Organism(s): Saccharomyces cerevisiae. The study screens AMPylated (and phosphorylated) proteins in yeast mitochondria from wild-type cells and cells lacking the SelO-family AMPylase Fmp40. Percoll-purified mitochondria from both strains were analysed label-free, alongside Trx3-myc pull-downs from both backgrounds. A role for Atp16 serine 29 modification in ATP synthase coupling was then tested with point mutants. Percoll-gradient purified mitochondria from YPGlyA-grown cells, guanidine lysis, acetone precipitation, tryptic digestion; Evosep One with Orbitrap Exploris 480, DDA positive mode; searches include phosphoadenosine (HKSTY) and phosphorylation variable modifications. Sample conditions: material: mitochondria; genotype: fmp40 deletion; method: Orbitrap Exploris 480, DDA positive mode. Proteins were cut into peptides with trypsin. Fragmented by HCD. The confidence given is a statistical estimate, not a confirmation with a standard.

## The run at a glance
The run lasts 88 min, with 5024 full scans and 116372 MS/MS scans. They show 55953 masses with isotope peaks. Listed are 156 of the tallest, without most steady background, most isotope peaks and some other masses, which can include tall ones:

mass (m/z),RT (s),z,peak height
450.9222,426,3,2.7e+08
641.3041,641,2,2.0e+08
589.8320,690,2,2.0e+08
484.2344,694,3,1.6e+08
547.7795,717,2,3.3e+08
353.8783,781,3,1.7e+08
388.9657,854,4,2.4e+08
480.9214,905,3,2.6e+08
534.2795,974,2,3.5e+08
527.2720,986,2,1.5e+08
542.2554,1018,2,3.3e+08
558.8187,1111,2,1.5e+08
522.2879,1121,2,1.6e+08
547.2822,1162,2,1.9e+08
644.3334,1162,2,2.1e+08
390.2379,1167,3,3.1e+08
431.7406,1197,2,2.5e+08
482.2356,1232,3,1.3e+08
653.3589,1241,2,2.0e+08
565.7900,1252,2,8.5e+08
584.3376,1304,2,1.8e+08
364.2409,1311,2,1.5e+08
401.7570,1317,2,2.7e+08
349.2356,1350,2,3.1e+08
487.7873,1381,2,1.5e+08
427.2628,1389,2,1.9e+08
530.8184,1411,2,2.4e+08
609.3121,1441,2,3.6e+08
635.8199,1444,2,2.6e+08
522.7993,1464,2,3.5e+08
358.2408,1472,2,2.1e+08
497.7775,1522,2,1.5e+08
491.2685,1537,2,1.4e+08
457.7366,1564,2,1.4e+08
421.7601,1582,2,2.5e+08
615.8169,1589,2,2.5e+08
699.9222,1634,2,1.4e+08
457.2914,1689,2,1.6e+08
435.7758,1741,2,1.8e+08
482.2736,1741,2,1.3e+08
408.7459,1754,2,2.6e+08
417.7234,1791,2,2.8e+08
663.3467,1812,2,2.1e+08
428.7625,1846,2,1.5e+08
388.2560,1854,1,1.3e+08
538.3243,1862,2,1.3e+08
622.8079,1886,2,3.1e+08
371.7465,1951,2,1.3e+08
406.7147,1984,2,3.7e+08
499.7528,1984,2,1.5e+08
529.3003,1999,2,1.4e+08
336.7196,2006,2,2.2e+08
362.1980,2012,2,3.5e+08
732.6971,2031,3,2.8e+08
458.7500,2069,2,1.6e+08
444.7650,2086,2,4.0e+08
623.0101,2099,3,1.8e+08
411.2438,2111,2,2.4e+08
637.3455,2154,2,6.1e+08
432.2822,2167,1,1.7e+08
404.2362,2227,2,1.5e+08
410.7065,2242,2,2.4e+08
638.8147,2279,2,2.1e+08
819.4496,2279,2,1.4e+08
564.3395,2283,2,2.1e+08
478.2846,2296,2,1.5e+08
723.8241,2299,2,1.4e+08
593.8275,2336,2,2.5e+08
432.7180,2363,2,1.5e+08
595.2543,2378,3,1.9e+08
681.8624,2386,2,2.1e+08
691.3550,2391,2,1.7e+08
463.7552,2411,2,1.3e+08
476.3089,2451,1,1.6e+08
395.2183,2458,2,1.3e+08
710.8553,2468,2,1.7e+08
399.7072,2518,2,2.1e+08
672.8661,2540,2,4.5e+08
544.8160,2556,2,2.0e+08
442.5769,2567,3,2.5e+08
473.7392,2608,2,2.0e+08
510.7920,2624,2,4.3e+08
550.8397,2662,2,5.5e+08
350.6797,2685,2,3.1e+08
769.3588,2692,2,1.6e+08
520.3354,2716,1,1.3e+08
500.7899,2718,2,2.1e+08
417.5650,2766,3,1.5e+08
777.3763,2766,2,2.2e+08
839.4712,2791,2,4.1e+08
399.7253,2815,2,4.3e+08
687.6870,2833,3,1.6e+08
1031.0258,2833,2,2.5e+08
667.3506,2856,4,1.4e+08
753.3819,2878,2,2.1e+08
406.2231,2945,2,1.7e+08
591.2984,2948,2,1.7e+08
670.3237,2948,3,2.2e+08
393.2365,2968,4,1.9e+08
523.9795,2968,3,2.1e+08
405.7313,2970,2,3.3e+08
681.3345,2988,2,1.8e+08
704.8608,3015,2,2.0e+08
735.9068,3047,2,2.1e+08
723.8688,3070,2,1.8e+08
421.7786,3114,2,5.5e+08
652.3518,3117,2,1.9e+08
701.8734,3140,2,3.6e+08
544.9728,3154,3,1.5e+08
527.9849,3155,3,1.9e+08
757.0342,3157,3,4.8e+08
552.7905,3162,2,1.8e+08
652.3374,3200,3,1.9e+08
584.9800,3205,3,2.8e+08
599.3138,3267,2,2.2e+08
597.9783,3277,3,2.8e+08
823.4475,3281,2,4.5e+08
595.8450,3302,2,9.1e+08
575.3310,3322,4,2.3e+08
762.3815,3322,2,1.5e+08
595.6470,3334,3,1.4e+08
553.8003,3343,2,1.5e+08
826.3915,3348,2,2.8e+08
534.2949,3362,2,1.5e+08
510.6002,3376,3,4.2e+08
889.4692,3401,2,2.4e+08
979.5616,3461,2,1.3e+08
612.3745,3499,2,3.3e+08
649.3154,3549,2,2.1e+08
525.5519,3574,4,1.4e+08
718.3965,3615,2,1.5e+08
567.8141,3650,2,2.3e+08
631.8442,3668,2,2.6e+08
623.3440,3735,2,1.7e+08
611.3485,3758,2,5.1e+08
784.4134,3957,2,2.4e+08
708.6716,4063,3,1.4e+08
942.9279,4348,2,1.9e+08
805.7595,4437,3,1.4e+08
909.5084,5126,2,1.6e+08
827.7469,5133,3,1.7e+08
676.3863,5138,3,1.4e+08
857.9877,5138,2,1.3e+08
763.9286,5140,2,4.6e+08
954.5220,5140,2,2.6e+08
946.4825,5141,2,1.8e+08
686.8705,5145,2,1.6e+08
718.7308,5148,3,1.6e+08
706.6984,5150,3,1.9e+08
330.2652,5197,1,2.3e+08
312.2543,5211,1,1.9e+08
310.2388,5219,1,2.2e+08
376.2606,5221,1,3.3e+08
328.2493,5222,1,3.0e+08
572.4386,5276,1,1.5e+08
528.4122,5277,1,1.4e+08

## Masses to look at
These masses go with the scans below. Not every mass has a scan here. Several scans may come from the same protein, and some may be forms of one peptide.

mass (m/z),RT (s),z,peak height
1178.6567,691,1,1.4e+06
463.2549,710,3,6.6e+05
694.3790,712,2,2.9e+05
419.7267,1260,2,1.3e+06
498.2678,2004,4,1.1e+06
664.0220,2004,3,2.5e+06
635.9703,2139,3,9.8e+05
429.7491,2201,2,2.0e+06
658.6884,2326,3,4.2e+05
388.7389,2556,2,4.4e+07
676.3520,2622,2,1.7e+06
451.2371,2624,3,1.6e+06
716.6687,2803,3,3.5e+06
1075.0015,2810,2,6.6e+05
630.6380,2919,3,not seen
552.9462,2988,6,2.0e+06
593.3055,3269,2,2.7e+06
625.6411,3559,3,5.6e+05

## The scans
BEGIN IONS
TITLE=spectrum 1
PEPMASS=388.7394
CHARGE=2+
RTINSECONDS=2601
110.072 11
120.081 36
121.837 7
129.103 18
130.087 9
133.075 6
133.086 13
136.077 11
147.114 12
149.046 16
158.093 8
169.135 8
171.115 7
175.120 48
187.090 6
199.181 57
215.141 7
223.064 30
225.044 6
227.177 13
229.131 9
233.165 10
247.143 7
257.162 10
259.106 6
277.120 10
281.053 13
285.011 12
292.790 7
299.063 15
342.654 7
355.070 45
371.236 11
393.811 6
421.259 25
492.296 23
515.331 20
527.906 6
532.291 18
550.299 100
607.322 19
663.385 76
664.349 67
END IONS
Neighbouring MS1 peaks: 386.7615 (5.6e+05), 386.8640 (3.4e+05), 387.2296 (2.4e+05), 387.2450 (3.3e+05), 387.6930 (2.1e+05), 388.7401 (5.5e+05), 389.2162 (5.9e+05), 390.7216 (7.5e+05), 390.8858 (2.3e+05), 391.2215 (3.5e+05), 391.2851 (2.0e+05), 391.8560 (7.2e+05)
Assignment: unassigned

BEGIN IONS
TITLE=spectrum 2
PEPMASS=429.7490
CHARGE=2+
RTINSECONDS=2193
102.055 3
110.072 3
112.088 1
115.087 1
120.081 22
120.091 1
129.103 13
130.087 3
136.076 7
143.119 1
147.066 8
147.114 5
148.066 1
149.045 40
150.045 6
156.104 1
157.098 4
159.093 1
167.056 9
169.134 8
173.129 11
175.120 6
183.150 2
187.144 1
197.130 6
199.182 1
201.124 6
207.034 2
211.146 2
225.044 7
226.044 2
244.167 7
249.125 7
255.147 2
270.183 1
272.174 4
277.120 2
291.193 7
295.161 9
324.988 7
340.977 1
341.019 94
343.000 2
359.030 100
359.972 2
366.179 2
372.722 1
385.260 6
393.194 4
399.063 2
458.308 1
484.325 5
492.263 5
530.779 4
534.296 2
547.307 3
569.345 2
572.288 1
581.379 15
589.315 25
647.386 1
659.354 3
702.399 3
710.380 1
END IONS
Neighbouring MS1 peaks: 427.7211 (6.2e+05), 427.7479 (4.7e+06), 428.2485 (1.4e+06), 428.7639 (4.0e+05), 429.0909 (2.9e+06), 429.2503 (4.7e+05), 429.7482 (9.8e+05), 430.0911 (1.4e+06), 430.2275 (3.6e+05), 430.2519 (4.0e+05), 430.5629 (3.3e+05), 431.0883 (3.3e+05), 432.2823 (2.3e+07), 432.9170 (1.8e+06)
Assignment: GVLPVSMR, probability 90%
From: Tricarboxylate transport protein (CTP1, P38152)
Fragment assignments:
175.12,y1+ +R
393.19,y3+ +SM
492.26,y4+ +V
589.32,y5+ +P
295.16,y5++
702.40,y6+ +L
157.10,b2+ +GV
270.18,b3+ +L
572.29,y5-NH3+
129.10,a2+
112.09,immonium R-NH3

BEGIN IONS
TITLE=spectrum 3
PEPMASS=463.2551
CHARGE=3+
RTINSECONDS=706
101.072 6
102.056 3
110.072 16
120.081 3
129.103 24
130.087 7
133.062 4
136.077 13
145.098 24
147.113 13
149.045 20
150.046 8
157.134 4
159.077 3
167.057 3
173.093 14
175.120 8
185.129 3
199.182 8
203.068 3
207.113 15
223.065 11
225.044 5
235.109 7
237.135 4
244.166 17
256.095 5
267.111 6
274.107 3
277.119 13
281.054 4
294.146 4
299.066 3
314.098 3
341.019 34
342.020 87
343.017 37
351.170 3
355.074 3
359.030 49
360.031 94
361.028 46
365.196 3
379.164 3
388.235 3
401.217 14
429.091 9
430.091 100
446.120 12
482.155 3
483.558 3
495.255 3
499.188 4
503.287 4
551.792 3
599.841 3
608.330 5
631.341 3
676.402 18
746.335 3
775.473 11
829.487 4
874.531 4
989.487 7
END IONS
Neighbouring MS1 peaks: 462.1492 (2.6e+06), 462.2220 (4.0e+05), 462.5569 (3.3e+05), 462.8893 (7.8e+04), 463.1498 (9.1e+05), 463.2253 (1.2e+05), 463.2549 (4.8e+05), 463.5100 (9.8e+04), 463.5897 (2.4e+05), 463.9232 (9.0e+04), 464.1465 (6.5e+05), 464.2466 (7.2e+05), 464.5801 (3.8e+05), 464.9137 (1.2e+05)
Assignment: TALIDDKQSATPK, probability 90%
From: Tricarboxylate transport protein (CTP1, P38152)
Fragment assignments:
147.11,y1+ +K
244.17,y2+ +P
503.29,y5+ +SAT
631.34,y6+ +Q
989.49,y9+ +DDK
495.26,y9++
551.79,y10++ +I
608.33,y11++ +L
173.09,b2+ +TA
129.10,y1-H2O+
130.09,y1-NH3+
145.10,a2+
101.07,immonium Q

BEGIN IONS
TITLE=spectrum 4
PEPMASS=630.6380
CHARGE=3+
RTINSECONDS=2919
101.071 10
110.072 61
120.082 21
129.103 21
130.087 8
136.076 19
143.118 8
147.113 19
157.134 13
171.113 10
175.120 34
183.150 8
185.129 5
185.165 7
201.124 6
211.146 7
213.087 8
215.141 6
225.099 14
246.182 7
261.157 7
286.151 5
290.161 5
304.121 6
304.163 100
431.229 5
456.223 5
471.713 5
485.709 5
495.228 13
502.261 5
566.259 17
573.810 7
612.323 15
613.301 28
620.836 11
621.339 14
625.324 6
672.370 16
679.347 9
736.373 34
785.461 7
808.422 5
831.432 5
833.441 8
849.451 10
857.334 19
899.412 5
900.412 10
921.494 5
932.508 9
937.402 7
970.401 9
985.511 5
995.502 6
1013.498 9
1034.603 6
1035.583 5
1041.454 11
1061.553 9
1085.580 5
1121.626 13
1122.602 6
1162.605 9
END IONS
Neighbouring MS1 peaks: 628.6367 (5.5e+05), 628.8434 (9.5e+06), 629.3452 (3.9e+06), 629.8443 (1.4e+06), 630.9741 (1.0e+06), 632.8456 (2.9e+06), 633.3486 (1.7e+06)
Assignment: DMHPM[+15.9949]TQLAIGLASM[+15.9949]NK, probability 65%; or DM[+15.9949]HPMTQLAIGLASM[+15.9949]NK, probability 35%
From: Citrate synthase 3, mitochondrial (CIT3, P43635)
Fragment assignments, taking the likeliest candidate:
147.11,y1+ +K
261.16,y2+ +N
495.23,y4+ +SM[+15.9949]
566.26,y5+ +A
679.35,y6+ +L
736.37,y7+ +G
849.45,y8+ +I
857.33,b7+
970.40,b8+ +L
485.71,b8++
1041.45,b9+ +A
129.10,y1-H2O+
130.09,y1-NH3+
431.23,y4-CH4SO+
502.26,y5-CH4SO+
672.37,y7-CH4SO+
831.43,y8-H2O+
101.07,immonium Q
110.07,immonium H

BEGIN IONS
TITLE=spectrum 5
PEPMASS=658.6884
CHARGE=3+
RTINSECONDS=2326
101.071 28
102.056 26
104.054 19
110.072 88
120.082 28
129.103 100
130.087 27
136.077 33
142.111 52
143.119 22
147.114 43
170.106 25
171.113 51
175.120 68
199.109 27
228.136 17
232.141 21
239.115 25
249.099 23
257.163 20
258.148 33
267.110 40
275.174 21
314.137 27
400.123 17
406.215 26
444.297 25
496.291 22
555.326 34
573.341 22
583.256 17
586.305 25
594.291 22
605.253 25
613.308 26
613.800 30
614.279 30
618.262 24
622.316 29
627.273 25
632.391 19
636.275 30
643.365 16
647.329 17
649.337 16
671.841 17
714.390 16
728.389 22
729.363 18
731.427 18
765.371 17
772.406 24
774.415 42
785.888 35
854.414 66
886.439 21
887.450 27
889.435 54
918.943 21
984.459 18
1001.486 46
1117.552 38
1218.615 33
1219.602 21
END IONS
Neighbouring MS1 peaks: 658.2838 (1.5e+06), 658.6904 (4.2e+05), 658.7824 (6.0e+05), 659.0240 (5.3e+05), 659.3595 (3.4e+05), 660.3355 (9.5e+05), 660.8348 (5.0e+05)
Assignment: RPIEFENDKNVLLMQK, probability 99%
From: Citrate synthase 3, mitochondrial (CIT3, P43635)
Fragment assignments:
147.11,y1+ +K
275.17,y2+ +Q
406.22,y3+ +M
632.39,y5+ +LL
496.29,b4+
643.37,b5+ +F
772.41,b6+ +E
886.44,b7+ +N
1001.49,b8+ +D
622.32,b10++ +KN
671.84,b11++ +V
728.39,b12++ +L
129.10,y1-H2O+
130.09,y1-NH3+
257.16,y2-H2O+
258.15,y2-NH3+
175.12,b3-H2O++
984.46,b8-NH3+
613.31,b10-H2O++
613.80,b10-NH3++
101.07,immonium Q
102.06,immonium E
104.05,immonium M
120.08,immonium F

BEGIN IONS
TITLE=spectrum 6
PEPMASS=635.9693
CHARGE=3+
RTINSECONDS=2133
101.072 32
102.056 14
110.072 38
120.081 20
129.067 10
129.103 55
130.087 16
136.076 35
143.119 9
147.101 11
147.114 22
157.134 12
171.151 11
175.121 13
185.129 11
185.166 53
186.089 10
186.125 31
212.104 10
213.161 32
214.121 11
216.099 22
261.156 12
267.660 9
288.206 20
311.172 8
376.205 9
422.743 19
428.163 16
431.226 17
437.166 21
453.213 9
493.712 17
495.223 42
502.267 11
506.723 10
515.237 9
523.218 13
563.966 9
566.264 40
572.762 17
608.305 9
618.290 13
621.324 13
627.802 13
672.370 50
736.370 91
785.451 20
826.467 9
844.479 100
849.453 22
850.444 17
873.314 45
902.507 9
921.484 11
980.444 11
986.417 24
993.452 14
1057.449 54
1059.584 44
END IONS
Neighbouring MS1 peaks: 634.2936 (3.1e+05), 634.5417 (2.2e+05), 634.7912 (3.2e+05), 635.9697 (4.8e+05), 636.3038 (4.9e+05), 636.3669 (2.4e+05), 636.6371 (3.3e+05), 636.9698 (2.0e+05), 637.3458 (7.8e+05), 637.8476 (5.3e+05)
Assignment: DMHPM[+31.9898]TQLAIGLASM[+15.9949]NK, probability 60%; or DM[+31.9898]HPMTQLAIGLASM[+15.9949]NK, probability 25%; or none of these, probability 15%
From: Citrate synthase 3, mitochondrial (CIT3, P43635)
Fragment assignments, taking the likeliest candidate:
147.11,y1+ +K
261.16,y2+ +N
495.22,y4+ +SM[+15.9949]
566.26,y5+ +A
736.37,y7+ +GL
849.45,y8+ +I
873.31,b7+
437.17,b7++
986.42,b8+ +L
493.71,b8++
1057.45,b9+ +A
129.10,y1-H2O+
130.09,y1-NH3+
431.23,y4-CH4SO+
502.27,y5-CH4SO+
672.37,y7-CH4SO+
785.45,y8-CH4SO+
428.16,b7-H2O++
101.07,immonium Q
110.07,immonium H

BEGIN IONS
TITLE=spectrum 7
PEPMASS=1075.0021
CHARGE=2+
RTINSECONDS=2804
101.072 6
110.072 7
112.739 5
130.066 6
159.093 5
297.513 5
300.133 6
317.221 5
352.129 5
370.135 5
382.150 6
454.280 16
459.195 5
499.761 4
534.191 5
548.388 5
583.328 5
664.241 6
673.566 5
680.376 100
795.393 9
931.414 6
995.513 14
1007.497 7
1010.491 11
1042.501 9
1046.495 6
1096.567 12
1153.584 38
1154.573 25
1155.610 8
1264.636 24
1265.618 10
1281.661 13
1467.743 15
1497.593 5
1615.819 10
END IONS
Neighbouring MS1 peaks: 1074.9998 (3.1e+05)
Assignment: GNQSM[+15.9949]FWQGTSLDPEHGIK at M+1, probability 99%
From: Citrate synthase 3, mitochondrial (CIT3, P43635)
Fragment assignments:
317.22,y3+ +GIK
454.28,y4+ +H
583.33,y5+ +E
680.38,y6+ +P
795.39,y7+ +D
995.51,y9+ +SL
1096.57,y10+ +T
1153.58,y11+ +G
1281.66,y12+ +Q
1467.74,y13+ +W
300.13,b3+ +GNQ
534.19,b5+ +SM[+15.9949]
1264.64,y12-NH3+
370.14,b4-NH3+
664.24,b6-NH3+
931.41,b8-CH4SO+
1042.50,prec-CH4SO++
101.07,immonium Q
110.07,immonium H
159.09,immonium W

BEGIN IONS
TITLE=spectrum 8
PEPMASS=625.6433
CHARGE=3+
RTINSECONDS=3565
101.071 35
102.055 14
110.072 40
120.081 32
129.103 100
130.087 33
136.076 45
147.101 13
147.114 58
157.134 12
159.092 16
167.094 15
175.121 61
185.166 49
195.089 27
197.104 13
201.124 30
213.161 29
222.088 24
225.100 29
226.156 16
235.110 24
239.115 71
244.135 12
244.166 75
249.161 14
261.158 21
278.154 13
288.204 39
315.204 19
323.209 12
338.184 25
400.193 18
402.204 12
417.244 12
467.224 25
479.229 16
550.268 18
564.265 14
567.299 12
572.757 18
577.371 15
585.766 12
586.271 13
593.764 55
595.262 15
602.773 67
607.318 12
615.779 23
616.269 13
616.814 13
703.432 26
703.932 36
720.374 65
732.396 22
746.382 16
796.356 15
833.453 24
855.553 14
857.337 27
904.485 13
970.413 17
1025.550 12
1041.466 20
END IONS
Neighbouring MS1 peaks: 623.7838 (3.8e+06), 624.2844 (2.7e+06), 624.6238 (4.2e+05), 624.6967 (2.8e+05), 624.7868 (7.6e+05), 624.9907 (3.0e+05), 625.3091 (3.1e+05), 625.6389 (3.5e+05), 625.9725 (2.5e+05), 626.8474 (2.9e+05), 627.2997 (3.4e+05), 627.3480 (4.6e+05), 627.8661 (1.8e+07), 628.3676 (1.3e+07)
Assignment: DMHPM[+15.9949]TQLAIGLASMNK at M+1, probability 75%; or DM[+15.9949]HPMTQLAIGLASMNK at M+1, probability 25%
From: Citrate synthase 3, mitochondrial (CIT3, P43635)
Fragment assignments, taking the likeliest candidate:
147.11,y1+ +K
261.16,y2+ +N
479.23,y4+ +SM
550.27,y5+ +A
720.37,y7+ +GL
833.45,y8+ +I
904.49,y9+ +A
857.34,b7+
970.41,b8+ +L
1041.47,b9+ +A
129.10,y1-H2O+
130.09,y1-NH3+
101.07,immonium Q
110.07,immonium H

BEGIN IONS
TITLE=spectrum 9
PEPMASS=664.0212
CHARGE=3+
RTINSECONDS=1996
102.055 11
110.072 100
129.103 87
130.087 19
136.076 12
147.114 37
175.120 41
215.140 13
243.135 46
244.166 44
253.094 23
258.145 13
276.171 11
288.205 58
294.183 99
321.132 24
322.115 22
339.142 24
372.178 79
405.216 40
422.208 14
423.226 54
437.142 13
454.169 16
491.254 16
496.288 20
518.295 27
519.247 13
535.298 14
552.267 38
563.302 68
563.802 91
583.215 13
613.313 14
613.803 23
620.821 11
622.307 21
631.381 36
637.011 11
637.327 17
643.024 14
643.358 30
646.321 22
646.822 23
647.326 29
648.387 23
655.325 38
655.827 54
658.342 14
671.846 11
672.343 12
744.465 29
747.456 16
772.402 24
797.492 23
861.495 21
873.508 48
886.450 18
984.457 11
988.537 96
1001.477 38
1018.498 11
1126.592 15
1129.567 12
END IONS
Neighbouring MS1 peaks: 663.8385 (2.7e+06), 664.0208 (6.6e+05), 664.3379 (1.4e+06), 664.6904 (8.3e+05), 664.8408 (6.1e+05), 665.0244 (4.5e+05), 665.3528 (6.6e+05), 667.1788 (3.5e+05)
Against scan 5, this peptide measures about 16.00 Da heavier. Recurring here: scan 5's b4+, b5+, b6+, b7+, b8+, b10++, b11++ and y1+. Shifted by that mass: scan 5's y3+ to 422.21, y5+ to 648.39.
Assignment: RPIEFENDKNVLLM[+15.9949]QK, probability 99%
From: Citrate synthase 3, mitochondrial (CIT3, P43635)
Fragment assignments:
147.11,y1+ +K
422.21,y3+ +M[+15.9949]Q
535.30,y4+ +L
648.39,y5+ +L
747.46,y6+ +V
861.50,y7+ +N
496.29,b4+
643.36,b5+ +F
772.40,b6+ +E
886.45,b7+ +N
1001.48,b8+ +D
1129.57,b9+ +K
622.31,b10++ +N
671.85,b11++ +V
129.10,y1-H2O+
130.09,y1-NH3+
258.15,y2-NH3+
797.49,y7-CH4SO+
175.12,b3-H2O++
984.46,b8-NH3+
613.31,b10-H2O++
613.80,b10-NH3++
658.34,prec-NH3+++
519.25,internal IEFE
102.06,immonium E
672.34,b11++ isotope

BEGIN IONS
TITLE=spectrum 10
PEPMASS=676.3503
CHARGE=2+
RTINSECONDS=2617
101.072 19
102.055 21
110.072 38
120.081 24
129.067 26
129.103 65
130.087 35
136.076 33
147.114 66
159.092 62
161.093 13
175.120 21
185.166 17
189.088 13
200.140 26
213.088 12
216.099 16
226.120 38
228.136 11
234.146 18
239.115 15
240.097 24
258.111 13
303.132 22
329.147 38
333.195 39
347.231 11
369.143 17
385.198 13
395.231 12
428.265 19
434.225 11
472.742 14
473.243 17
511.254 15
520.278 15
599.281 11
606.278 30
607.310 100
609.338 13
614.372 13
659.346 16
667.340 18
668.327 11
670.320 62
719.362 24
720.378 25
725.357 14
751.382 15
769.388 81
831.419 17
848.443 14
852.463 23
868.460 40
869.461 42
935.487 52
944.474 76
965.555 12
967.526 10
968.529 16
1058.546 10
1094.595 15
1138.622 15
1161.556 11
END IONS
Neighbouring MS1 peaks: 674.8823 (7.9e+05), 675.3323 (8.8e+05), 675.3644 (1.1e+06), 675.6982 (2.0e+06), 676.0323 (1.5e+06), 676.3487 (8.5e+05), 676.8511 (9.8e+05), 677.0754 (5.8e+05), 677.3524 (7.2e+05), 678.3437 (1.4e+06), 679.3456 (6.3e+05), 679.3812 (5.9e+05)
Assignment: EQEIKDYLWK, probability 99%
From: Citrate synthase 3, mitochondrial (CIT3, P43635)
Fragment assignments:
147.11,y1+ +K
333.20,y2+ +W
609.34,y4+ +YL
852.46,y6+ +KD
965.56,y7+ +I
1094.60,y8+ +E
258.11,b2+ +EQ
129.10,y1-H2O+
130.09,y1-NH3+
240.10,b2-H2O+
369.14,b3-H2O+
725.36,b6-H2O+
102.06,a1+
667.34,prec-H2O++
520.28,internal IKDY
101.07,immonium Q
136.08,immonium Y
159.09,immonium W
Probable second peptide in the scan: THTSTAAVVVLPQIGDESAK [z=3] - b2+ 239.12, y4+ 434.23, b6+ 599.28, y6+ 606.28, b7+ 670.32, y7+ 719.36, b8+ 769.39, b9+ 868.46, y9+ 944.47, b10+ 967.53

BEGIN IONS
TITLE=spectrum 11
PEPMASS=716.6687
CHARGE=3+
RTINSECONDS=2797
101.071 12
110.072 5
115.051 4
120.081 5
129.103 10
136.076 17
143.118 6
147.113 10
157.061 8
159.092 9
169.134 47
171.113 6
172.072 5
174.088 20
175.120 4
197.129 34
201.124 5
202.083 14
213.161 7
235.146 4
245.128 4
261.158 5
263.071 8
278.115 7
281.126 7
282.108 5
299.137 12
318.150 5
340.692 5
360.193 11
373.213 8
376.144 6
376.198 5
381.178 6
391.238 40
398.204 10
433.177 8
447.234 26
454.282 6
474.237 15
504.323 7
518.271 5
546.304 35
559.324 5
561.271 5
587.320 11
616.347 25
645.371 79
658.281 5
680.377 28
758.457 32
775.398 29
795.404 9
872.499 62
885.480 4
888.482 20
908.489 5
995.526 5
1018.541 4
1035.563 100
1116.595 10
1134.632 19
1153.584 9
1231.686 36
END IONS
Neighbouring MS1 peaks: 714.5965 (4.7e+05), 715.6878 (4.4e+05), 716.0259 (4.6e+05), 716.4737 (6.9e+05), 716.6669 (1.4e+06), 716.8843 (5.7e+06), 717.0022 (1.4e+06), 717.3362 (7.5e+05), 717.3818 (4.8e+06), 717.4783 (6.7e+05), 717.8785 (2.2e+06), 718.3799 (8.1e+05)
Assignment: GNQSM[+15.9949]FWQGTSLDPEHGIK, probability 90%
From: Citrate synthase 3, mitochondrial (CIT3, P43635)
Fragment assignments:
147.11,y1+ +K
454.28,y4+ +HGI
680.38,y6+ +PE
340.69,y6++
795.40,y7+ +D
398.20,y7++
908.49,y8+ +L
995.53,y9+ +S
1153.58,y11+ +GT
172.07,b2+ +GN
129.10,y1-H2O+
101.07,immonium Q
110.07,immonium H
120.08,immonium F
159.09,immonium W

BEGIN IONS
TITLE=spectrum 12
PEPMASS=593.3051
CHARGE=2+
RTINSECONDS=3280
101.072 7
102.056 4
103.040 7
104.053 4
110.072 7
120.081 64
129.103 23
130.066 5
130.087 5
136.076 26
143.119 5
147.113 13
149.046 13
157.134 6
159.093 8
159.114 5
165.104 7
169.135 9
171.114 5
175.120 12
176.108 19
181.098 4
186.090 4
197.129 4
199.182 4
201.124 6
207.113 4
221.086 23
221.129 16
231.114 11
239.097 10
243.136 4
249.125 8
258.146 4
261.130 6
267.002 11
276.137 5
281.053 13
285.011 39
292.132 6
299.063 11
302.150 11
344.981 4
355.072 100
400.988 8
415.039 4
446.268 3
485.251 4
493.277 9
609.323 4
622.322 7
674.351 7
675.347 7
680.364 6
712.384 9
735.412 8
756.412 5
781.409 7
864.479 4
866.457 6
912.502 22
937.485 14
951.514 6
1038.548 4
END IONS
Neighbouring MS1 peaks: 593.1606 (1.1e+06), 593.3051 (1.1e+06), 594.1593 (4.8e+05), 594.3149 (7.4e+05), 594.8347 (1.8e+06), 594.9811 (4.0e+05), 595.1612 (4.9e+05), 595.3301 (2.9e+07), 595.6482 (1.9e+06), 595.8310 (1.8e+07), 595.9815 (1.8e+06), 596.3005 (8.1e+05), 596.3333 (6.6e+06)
Assignment: FTAMLEFAQK, probability 99%
From: Citrate synthase 3, mitochondrial (CIT3, P43635)
Fragment assignments:
147.11,y1+ +K
493.28,y4+ +FAQ
622.32,y5+ +E
735.41,y6+ +L
866.46,y7+ +M
937.49,y8+ +A
1038.55,y9+ +T
249.13,b2+ +FT
129.10,y1-H2O+
130.09,y1-NH3+
258.15,y2-NH3+
231.11,b2-H2O+
302.15,b3-H2O+
221.13,a2+
101.07,immonium Q
102.06,immonium E
104.05,immonium M
120.08,immonium F

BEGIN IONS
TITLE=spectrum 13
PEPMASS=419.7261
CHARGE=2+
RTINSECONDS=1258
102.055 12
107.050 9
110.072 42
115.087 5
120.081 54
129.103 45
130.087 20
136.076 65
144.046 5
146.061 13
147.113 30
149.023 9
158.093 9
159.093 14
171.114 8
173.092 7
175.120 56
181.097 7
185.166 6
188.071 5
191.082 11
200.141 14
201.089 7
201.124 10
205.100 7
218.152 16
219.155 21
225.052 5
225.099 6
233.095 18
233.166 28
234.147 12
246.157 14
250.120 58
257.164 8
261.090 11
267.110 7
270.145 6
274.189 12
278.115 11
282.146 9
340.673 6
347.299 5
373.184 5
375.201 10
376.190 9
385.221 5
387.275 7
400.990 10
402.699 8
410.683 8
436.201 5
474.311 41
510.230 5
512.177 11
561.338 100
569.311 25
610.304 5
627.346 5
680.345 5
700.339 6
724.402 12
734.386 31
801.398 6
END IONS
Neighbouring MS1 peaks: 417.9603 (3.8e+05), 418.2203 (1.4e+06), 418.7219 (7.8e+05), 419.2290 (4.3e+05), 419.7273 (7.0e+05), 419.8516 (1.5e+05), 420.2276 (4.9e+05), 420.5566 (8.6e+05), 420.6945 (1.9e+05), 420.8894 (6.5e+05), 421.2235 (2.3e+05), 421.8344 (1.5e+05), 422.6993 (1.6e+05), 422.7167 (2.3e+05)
Assignment: NYSSLVR, probability 99%
From: Tricarboxylate transport protein (CTP1, P38152)
Fragment assignments:
175.12,y1+ +R
274.19,y2+ +V
387.28,y3+ +L
474.31,y4+ +S
561.34,y5+ +S
724.40,y6+ +Y
278.12,b2+ +NY
158.09,y1-NH3+
257.16,y2-NH3+
261.09,b2-NH3+
250.12,a2+
136.08,immonium Y

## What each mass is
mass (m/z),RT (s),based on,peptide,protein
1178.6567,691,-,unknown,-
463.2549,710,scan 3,TALIDDKQSATPK,CTP1
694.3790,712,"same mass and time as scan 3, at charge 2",TALIDDKQSATPK,CTP1
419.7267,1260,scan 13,NYSSLVR,CTP1
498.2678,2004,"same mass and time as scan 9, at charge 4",RPIEFENDKNVLLM[+15.9949]QK,CIT3
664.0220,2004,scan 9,RPIEFENDKNVLLM[+15.9949]QK,CIT3
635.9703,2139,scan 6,DMHPM[+31.9898]TQLAIGLASM[+15.9949]NK (site uncertain),CIT3
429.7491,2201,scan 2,GVLPVSMR,CTP1
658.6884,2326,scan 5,RPIEFENDKNVLLMQK,CIT3
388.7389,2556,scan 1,unknown,-
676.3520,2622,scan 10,EQEIKDYLWK,CIT3
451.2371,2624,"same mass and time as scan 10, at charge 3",EQEIKDYLWK,CIT3
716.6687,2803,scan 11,GNQSM[+15.9949]FWQGTSLDPEHGIK,CIT3
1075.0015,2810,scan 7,GNQSM[+15.9949]FWQGTSLDPEHGIK at M+1,CIT3
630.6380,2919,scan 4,DMHPM[+15.9949]TQLAIGLASM[+15.9949]NK (site uncertain),CIT3
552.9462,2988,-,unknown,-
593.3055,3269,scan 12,FTAMLEFAQK,CIT3
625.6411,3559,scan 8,DMHPM[+15.9949]TQLAIGLASMNK at M+1 (site uncertain),CIT3

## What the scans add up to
- Scans 2, 3 and 13: 3 peptides of Tricarboxylate transport protein (CTP1, P38152). These scans cover residues 135-147, 158-164 and 174-181 of its 299 residues.
- Scans 4, 5, 6, 7, 8, 9, 10, 11 and 12: 5 peptides of Citrate synthase 3, mitochondrial (CIT3, P43635). These scans cover residues 70-88, 159-175, 339-348 and 371-396 of its 486 residues.